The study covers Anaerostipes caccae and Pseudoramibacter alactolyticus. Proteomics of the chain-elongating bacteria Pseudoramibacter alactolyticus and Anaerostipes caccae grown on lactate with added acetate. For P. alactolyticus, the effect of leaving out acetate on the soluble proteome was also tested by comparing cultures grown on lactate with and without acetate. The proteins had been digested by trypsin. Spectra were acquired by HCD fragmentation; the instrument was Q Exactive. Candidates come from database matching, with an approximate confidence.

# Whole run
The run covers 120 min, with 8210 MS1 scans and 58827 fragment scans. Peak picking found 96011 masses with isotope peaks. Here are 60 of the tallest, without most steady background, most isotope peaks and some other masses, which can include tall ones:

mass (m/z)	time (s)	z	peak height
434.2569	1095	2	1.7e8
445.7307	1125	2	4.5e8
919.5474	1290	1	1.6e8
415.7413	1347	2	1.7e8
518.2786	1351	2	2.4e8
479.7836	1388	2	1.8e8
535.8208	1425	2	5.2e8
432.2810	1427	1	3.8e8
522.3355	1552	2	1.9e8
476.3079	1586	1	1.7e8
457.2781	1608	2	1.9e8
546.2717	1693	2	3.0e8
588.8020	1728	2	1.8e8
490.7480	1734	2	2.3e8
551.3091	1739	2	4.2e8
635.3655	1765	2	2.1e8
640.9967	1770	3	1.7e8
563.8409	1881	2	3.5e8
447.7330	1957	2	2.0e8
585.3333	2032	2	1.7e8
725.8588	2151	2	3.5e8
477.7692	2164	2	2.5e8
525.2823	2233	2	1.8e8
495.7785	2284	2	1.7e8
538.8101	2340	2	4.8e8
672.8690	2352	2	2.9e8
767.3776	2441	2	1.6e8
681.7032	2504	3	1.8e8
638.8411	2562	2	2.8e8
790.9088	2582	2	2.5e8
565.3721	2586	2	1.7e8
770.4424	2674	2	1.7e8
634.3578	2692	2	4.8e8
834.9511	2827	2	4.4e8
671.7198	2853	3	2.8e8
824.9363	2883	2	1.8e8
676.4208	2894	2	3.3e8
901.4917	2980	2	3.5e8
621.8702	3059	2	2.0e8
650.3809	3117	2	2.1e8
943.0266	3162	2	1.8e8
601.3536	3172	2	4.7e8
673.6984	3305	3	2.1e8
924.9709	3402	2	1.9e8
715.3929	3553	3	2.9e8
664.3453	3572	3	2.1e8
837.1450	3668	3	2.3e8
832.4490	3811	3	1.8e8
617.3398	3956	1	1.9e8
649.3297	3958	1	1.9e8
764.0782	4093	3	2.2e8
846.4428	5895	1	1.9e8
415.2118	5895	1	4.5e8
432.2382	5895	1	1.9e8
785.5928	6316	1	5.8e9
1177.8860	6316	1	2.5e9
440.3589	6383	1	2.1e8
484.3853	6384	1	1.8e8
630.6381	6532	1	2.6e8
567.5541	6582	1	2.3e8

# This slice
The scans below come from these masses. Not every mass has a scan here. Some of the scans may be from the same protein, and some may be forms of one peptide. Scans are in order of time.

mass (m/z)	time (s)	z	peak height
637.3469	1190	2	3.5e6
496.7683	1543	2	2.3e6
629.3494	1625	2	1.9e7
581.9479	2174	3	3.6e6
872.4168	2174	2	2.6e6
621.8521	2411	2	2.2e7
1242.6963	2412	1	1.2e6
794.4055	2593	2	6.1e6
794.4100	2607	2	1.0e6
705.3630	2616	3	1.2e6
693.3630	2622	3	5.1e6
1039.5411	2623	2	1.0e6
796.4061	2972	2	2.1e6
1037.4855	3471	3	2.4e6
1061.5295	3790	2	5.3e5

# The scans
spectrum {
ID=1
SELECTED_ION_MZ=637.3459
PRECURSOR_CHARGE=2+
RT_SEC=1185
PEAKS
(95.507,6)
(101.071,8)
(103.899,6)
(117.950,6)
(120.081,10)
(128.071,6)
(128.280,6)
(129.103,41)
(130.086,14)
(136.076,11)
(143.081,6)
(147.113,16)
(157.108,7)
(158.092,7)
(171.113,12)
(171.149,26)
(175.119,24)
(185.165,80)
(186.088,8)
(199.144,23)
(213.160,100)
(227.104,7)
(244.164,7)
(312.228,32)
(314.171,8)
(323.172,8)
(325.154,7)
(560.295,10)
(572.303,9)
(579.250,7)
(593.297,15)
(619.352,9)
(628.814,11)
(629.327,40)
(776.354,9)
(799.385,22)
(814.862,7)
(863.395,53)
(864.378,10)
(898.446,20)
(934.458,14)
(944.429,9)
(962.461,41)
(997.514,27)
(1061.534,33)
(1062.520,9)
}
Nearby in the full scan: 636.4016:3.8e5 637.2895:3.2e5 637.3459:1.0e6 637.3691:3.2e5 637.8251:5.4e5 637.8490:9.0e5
Proposed peptide: IVVVSM(+15.99)GPEQAK
Certainty: confident
Alternatives: -
From: Electron transfer flavoprotein small subunit (etfB, E6MI06, Pseudoramibacter alactolyticus)
What each peak is: {"147.113": "y_1", "572.303": "y_5", "629.327": "y_6", "776.354": "y_7", "863.395": "y_8", "962.461": "y_9", "1061.534": "y_10", "213.160": "b_2", "312.228": "b_3", "129.103": "y_1-H2O", "130.086": "y_1-NH3", "185.165": "a_2", "171.149": "VV-CO internal", "199.144": "VV internal", "227.104": "PE internal", "101.071": "imm(Q)"}

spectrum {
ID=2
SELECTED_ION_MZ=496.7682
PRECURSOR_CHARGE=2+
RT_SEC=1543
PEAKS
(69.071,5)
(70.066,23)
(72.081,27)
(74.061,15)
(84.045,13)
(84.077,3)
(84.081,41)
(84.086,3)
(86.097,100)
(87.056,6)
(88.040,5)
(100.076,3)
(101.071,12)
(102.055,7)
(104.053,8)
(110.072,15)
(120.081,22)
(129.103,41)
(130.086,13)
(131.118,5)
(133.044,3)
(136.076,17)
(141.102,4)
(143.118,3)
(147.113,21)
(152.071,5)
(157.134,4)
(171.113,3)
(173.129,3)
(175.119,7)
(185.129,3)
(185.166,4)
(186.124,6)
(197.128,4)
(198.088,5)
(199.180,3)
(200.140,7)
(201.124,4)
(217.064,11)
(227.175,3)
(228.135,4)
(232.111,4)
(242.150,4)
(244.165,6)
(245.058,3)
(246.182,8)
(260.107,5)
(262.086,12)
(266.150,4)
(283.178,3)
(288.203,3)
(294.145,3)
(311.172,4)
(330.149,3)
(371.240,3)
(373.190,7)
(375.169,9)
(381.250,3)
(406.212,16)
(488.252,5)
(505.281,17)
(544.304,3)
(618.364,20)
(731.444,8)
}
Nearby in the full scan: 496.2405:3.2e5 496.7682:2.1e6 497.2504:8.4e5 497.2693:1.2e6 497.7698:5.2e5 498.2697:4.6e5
Proposed peptide: M(+15.99)NILVC(+57.02)VK
Certainty: confident
Alternatives: -
From: Electron transfer flavoprotein small subunit (etfB, E6MI06, Pseudoramibacter alactolyticus)
What each peak is: {"147.113": "y_1", "246.182": "y_2", "406.212": "y_3", "505.281": "y_4", "618.364": "y_5", "731.444": "y_6", "262.086": "b_2", "375.169": "b_3", "488.252": "b_4", "129.103": "y_1-H2O", "130.086": "y_1-NH3", "198.088": "b_2-CH4SO", "245.058": "b_2-NH3", "311.172": "b_3-CH4SO", "199.180": "IL-CO internal", "200.140": "NI-CO internal", "227.175": "IL internal", "228.135": "NI internal", "232.111": "VC(+57.02)-CO internal", "260.107": "VC(+57.02) internal", "373.190": "LVC(+57.02) internal", "72.081": "imm(V)", "84.081": "imm(K-NH3)", "86.097": "imm(L/I)", "87.056": "imm(N)", "104.053": "imm(M)", "133.044": "imm(C(cam))"}

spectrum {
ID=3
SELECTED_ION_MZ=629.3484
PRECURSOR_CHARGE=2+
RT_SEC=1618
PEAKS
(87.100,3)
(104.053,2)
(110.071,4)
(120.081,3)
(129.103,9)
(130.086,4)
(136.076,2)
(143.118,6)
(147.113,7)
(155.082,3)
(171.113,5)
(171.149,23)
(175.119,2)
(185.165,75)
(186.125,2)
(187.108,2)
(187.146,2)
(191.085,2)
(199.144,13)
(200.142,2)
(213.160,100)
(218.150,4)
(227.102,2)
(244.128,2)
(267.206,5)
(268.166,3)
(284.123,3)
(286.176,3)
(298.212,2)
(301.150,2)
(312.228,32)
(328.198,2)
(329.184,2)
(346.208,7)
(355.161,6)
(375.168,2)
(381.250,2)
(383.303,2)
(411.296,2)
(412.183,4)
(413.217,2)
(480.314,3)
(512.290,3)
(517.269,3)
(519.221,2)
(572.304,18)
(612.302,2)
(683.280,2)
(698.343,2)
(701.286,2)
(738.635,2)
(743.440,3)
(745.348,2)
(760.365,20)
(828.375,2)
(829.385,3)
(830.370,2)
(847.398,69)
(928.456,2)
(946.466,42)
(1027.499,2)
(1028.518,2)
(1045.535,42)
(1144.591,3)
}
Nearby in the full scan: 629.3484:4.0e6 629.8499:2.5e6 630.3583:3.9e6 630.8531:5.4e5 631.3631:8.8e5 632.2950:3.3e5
Relative to scan 1, this peptide measures about 16.00 Da lighter. Recurring here: that scan's b_2, b_3, y_1 and y_5. Shifted by that mass: scan 1's y_7 to 760.365, y_8 to 847.398, y_9 to 946.466, y_10 to 1045.535.
Proposed peptide: IVVVSMGPEQAK
Certainty: confident
Alternatives: -
From: Electron transfer flavoprotein small subunit (etfB, E6MI06, Pseudoramibacter alactolyticus)
What each peak is: {"147.113": "y_1", "218.150": "y_2", "346.208": "y_3", "572.304": "y_5", "760.365": "y_7", "847.398": "y_8", "946.466": "y_9", "1045.535": "y_10", "213.160": "b_2", "312.228": "b_3", "411.296": "b_4", "129.103": "y_1-H2O", "130.086": "y_1-NH3", "328.198": "y_3-H2O", "329.184": "y_3-NH3", "612.302": "y_6-NH3", "829.385": "y_8-H2O", "830.370": "y_8-NH3", "928.456": "y_9-H2O", "480.314": "b_5-H2O", "185.165": "a_2", "383.303": "a_4", "155.082": "GP internal", "171.149": "VV-CO internal", "187.108": "VS internal", "199.144": "VV internal", "227.102": "PE internal", "268.166": "VVS-H2O internal", "284.123": "GPE internal", "286.176": "VVS internal", "298.212": "VVV internal", "355.161": "PEQ internal", "375.168": "VSMG internal", "412.183": "GPEQ internal", "104.053": "imm(M)"}

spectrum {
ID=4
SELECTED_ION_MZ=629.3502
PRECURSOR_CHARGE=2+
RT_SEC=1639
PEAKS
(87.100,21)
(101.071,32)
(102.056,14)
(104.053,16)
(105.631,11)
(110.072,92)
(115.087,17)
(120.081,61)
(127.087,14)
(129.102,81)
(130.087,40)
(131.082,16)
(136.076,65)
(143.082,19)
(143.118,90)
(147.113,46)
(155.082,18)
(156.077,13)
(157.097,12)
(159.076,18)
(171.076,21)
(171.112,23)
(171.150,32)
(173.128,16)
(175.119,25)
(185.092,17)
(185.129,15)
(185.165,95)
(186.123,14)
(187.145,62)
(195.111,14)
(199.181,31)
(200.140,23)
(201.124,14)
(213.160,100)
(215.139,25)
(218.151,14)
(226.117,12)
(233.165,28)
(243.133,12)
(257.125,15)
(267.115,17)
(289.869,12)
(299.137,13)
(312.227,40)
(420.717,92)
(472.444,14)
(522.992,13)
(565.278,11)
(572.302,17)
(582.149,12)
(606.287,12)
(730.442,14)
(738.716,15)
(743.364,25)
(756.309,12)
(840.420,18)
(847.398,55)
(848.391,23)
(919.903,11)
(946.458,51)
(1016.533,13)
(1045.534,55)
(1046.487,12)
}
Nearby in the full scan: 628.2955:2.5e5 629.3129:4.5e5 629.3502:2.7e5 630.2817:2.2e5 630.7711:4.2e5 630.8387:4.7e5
Same precursor as scan 3 and at about the same time. Shared peaks include scan 3's b_2, b_3, y_1, y_2, y_5, y_8, y_9 and y_10.
Proposed peptide: IVVVSMGPEQAK
Certainty: confident
Alternatives: -
From: Electron transfer flavoprotein small subunit (etfB, E6MI06, Pseudoramibacter alactolyticus)
What each peak is: {"147.113": "y_1", "218.151": "y_2", "572.302": "y_5", "847.398": "y_8", "946.458": "y_9", "1045.534": "y_10", "213.160": "b_2", "312.227": "b_3", "129.102": "y_1-H2O", "130.087": "y_1-NH3", "200.140": "y_2-H2O", "201.124": "y_2-NH3", "185.165": "a_2", "101.071": "imm(Q)", "102.056": "imm(E)", "104.053": "imm(M)"}

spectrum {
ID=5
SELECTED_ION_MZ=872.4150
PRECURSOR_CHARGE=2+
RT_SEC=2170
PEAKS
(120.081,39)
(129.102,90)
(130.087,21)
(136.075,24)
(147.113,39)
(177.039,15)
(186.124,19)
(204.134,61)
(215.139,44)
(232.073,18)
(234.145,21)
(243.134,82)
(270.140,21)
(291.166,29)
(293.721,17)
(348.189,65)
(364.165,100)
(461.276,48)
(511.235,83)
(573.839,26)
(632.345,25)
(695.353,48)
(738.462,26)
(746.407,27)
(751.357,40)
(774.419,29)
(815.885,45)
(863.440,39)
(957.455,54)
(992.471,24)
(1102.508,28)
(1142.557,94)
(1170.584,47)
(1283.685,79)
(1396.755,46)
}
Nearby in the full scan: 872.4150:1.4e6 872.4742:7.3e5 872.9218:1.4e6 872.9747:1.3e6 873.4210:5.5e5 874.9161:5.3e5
Proposed peptide: IEETEGKFDAIFC(+57.02)GK
Certainty: confident
Alternatives: -
From: Electron transfer flavoprotein small subunit (etfB, E6MI06, Pseudoramibacter alactolyticus)
What each peak is: {"147.113": "y_1", "204.134": "y_2", "364.165": "y_3", "511.235": "y_4", "695.353": "y_6", "957.455": "y_8", "1142.557": "y_10", "751.357": "y_13^2+", "815.885": "y_14^2+", "243.134": "b_2", "129.102": "y_1-H2O", "130.087": "y_1-NH3", "186.124": "y_2-H2O", "1102.508": "b_10-H2O", "215.139": "a_2", "120.081": "imm(F)"}

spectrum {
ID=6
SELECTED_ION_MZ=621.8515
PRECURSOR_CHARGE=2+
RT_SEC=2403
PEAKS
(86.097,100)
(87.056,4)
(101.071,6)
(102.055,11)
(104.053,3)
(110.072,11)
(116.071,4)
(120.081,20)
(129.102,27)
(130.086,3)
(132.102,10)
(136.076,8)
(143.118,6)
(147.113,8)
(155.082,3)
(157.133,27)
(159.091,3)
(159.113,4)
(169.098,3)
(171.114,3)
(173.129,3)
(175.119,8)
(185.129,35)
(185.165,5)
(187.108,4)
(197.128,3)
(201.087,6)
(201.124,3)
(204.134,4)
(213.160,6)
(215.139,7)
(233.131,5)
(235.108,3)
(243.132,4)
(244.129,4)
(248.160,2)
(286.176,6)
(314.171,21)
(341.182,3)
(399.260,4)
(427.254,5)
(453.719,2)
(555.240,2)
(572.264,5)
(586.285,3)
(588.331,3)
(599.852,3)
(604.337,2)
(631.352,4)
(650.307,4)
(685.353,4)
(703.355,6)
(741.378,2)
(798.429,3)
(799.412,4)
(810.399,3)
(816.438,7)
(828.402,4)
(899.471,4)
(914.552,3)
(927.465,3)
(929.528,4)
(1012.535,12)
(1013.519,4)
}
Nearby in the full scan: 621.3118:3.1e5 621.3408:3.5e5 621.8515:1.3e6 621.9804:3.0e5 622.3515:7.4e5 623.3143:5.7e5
Proposed peptide: LAELLDKDNVL
Certainty: confident
Alternatives: -
From: Electron transfer flavoprotein small subunit (etfB, E6MI06, Pseudoramibacter alactolyticus)
What each peak is: {"132.102": "y_1", "588.331": "y_5", "703.355": "y_6", "816.438": "y_7", "929.528": "y_8", "185.129": "b_2", "314.171": "b_3", "427.254": "b_4", "1012.535": "b_9", "213.160": "y_2-H2O", "685.353": "y_6-H2O", "798.429": "y_7-H2O", "799.412": "y_7-NH3", "157.133": "a_2", "286.176": "a_3", "399.260": "a_4", "201.087": "AE internal", "215.139": "EL-CO internal", "243.132": "EL internal", "244.129": "DK internal", "86.097": "imm(L/I)", "87.056": "imm(N)", "102.055": "imm(E)"}

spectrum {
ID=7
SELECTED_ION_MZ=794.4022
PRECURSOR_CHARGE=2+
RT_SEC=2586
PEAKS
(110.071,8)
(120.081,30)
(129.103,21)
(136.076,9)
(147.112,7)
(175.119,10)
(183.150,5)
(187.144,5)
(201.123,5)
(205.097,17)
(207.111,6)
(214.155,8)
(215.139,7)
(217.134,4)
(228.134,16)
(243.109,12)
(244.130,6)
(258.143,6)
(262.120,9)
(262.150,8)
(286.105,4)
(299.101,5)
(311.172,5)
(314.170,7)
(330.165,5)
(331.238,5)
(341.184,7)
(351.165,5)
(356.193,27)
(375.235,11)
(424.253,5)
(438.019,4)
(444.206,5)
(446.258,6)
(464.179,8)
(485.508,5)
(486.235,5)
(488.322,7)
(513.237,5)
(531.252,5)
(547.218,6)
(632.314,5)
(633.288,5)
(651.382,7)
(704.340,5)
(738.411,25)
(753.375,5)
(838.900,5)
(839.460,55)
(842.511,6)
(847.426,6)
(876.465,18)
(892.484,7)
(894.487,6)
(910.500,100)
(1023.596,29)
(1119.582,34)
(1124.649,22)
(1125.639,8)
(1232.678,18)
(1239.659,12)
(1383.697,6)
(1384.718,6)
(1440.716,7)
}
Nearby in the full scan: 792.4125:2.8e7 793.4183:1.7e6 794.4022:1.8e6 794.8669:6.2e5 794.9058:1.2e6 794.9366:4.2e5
Proposed peptide: FGGSDTLATSYILSR
Certainty: probable
Alternatives: -
From: Electron transfer flavoprotein small subunit (etfB, E6MI06, Pseudoramibacter alactolyticus)
What each peak is: {"175.119": "y_1", "262.150": "y_2", "375.235": "y_3", "488.322": "y_4", "651.382": "y_5", "738.411": "y_6", "839.460": "y_7", "910.500": "y_8", "1023.596": "y_9", "1124.649": "y_10", "1239.659": "y_11", "1383.697": "y_13", "1440.716": "y_14", "205.097": "b_2", "262.120": "b_3", "464.179": "b_5", "892.484": "y_8-H2O", "547.218": "b_6-H2O", "187.144": "TL-CO internal", "201.123": "LS internal", "215.139": "TL internal", "330.165": "DTL internal", "120.081": "imm(F)", "136.076": "imm(Y)"}

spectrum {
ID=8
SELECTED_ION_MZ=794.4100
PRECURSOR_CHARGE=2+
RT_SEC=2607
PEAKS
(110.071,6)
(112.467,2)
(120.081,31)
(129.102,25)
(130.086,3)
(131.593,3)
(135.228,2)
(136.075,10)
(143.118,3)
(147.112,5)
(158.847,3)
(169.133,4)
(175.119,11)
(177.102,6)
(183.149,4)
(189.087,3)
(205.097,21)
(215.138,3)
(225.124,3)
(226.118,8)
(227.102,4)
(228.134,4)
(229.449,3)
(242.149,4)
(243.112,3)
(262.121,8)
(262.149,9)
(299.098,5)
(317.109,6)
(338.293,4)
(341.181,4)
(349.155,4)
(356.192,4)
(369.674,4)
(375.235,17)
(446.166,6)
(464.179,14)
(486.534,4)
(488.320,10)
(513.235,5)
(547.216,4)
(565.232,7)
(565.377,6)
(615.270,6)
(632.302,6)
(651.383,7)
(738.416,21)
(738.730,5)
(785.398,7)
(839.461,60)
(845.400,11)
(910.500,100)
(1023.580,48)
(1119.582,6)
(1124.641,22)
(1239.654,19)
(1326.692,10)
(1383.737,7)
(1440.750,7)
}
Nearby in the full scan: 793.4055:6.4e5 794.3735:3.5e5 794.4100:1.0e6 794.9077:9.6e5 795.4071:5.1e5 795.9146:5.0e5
Same precursor as scan 7 and at about the same time. Shared peaks include scan 7's y_4, y_5, y_6, y_7, y_8, y_9, y_10 and y_11.
Proposed peptide: FGGSDTLATSYILSR
Certainty: confident
Alternatives: -
From: Electron transfer flavoprotein small subunit (etfB, E6MI06, Pseudoramibacter alactolyticus)
What each peak is: {"175.119": "y_1", "262.149": "y_2", "375.235": "y_3", "488.320": "y_4", "651.383": "y_5", "738.416": "y_6", "839.461": "y_7", "910.500": "y_8", "1023.580": "y_9", "1124.641": "y_10", "1239.654": "y_11", "1326.692": "y_12", "1440.750": "y_14", "205.097": "b_2", "262.121": "b_3", "349.155": "b_4", "464.179": "b_5", "565.232": "b_6", "446.166": "b_5-H2O", "547.216": "b_6-H2O", "177.102": "a_2", "785.398": "p-H2O^2+", "189.087": "TS internal", "215.138": "TL internal", "317.109": "GGSD internal", "120.081": "imm(F)", "136.075": "imm(Y)"}

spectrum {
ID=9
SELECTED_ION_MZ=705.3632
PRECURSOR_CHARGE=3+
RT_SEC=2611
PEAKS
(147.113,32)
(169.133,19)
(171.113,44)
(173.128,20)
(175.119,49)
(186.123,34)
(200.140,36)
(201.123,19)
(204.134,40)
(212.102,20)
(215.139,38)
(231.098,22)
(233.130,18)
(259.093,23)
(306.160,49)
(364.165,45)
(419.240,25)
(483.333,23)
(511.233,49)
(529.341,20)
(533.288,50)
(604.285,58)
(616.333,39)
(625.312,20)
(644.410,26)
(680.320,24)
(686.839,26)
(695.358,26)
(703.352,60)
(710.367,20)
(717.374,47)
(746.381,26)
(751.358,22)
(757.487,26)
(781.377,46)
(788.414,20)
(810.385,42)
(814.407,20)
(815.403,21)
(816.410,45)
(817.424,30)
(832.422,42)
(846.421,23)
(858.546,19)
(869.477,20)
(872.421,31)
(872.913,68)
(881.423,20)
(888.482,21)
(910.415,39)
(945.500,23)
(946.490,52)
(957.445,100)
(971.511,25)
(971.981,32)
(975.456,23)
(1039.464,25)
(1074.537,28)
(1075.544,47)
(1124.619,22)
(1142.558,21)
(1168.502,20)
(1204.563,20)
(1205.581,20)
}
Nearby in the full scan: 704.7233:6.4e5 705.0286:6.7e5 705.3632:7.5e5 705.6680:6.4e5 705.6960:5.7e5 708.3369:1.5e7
Proposed peptide: GIAKIEETEGKFDAIFC(+57.02)GK via the M+1 peak
Certainty: confident
Alternatives: -
From: Electron transfer flavoprotein small subunit (etfB, E6MI06, Pseudoramibacter alactolyticus)
What each peak is: {"147.113": "y_1", "204.134": "y_2", "364.165": "y_3", "511.233": "y_4", "695.358": "y_6", "810.385": "y_7", "957.445": "y_8", "1142.558": "y_10", "686.839": "y_12^2+", "751.358": "y_13^2+", "872.421": "y_15^2+", "971.981": "y_17^2+", "171.113": "b_2", "483.333": "b_5", "971.511": "b_9", "186.123": "y_2-H2O", "975.456": "b_18-NH3^2+"}

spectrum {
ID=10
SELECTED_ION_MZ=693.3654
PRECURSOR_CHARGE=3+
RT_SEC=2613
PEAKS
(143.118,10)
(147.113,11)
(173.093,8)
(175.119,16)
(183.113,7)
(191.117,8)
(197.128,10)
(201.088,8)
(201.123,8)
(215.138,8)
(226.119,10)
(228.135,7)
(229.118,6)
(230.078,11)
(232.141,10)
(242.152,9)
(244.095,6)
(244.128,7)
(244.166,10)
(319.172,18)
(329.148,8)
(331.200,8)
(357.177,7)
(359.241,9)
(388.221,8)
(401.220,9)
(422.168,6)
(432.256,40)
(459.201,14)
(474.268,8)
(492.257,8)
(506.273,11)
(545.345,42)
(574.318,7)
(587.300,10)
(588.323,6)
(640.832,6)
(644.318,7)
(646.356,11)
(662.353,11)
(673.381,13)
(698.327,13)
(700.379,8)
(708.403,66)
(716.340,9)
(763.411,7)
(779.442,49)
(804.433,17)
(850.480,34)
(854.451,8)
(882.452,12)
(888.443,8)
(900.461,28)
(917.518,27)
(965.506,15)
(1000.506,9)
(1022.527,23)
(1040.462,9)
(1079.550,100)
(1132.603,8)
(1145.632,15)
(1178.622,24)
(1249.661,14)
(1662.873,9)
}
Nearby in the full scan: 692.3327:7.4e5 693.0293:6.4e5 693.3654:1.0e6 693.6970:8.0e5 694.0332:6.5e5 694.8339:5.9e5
Proposed peptide: EALKNC(+57.02)LAVGGDAAYLISGR
Certainty: confident
Alternatives: -
From: Electron transfer flavoprotein small subunit (etfB, E6MI06, Pseudoramibacter alactolyticus)
What each peak is: {"175.119": "y_1", "232.141": "y_2", "319.172": "y_3", "432.256": "y_4", "545.345": "y_5", "708.403": "y_6", "779.442": "y_7", "850.480": "y_8", "965.506": "y_9", "1022.527": "y_10", "1079.550": "y_11", "1178.622": "y_12", "1249.661": "y_13", "201.088": "b_2", "716.340": "b_6", "900.461": "b_8", "698.327": "b_6-H2O", "882.452": "b_8-H2O", "173.093": "a_2", "183.113": "IS-H2O internal", "201.123": "IS internal", "228.135": "AVG internal", "230.078": "GGD internal", "244.095": "GDA internal", "329.148": "VGGD internal", "459.201": "NC(+57.02)LA internal"}

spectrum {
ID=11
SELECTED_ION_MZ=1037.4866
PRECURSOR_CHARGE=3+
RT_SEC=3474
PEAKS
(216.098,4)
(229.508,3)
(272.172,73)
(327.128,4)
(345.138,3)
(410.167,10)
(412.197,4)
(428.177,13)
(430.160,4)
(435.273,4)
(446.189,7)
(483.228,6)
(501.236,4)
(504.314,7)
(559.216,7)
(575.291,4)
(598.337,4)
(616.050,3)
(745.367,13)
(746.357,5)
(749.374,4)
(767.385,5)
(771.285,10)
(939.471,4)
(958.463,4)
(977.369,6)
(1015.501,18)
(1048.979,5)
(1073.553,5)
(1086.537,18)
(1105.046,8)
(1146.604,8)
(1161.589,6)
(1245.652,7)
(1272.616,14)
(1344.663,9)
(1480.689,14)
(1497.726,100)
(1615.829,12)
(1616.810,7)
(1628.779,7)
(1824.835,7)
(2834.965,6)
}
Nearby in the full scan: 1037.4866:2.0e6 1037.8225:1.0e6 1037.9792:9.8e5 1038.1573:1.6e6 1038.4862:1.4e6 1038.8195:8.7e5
Proposed peptide: ETEDGQEILAM(+15.99)DFPC(+57.02)LVTATKPNFDPR
Certainty: probable
Alternatives: -
From: Electron transfer flavoprotein small subunit (etfB, E6MI06, Pseudoramibacter alactolyticus)
What each peak is: {"272.172": "y_2", "745.367": "y_6", "1146.604": "y_10", "1245.652": "y_11", "1615.829": "y_14", "939.471": "y_16^2+", "1105.046": "y_19^2+", "1161.589": "y_20^2+", "771.285": "b_7-H2O", "430.160": "EDGQ internal"}

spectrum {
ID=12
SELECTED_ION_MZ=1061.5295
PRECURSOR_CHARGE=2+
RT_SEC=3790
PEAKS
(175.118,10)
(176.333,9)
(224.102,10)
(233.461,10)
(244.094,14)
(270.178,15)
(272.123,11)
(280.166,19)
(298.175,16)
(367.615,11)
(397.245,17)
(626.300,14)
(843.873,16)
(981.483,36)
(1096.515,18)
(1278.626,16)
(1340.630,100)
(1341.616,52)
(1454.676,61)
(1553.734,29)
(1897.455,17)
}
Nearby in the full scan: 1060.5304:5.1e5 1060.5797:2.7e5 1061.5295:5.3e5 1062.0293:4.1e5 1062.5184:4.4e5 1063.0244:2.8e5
Proposed peptide: DGVPSIVNPFDGYALEMAAR
Certainty: probable
Alternatives: -
From: Electron transfer flavoprotein small subunit (etfB, E6MI06, Pseudoramibacter alactolyticus)
What each peak is: {"175.118": "y_1", "981.483": "y_9", "1096.515": "y_10", "1340.630": "y_12", "1454.676": "y_13", "1553.734": "y_14", "272.123": "b_3", "280.166": "PSI-H2O internal", "298.175": "PSI internal", "397.245": "VPSI internal"}

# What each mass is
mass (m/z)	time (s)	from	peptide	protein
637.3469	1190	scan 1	IVVVSM(+15.99)GPEQAK	etfB
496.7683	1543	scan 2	M(+15.99)NILVC(+57.02)VK	etfB
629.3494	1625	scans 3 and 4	IVVVSMGPEQAK	etfB
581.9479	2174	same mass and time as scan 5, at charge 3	IEETEGKFDAIFC(+57.02)GK	etfB
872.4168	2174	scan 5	IEETEGKFDAIFC(+57.02)GK	etfB
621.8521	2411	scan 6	LAELLDKDNVL	etfB
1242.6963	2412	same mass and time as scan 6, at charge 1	LAELLDKDNVL	etfB
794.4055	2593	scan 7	FGGSDTLATSYILSR	etfB
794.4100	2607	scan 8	FGGSDTLATSYILSR	etfB
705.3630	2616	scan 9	GIAKIEETEGKFDAIFC(+57.02)GK via the M+1 peak	etfB
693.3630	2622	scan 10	EALKNC(+57.02)LAVGGDAAYLISGR	etfB
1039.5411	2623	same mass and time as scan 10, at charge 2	EALKNC(+57.02)LAVGGDAAYLISGR	etfB
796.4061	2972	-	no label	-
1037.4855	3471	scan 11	ETEDGQEILAM(+15.99)DFPC(+57.02)LVTATKPNFDPR	etfB
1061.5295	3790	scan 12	DGVPSIVNPFDGYALEMAAR	etfB

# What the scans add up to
- Scans 1, 2, 3, 4, 5, 6, 7, 8, 9, 10, 11 and 12: 9 peptides of Electron transfer flavoprotein small subunit (etfB, E6MI06, Pseudoramibacter alactolyticus). These scans cover residues 1-8, 28-47, 57-88, 90-123, 164-190 and 256-266 of its 266 residues.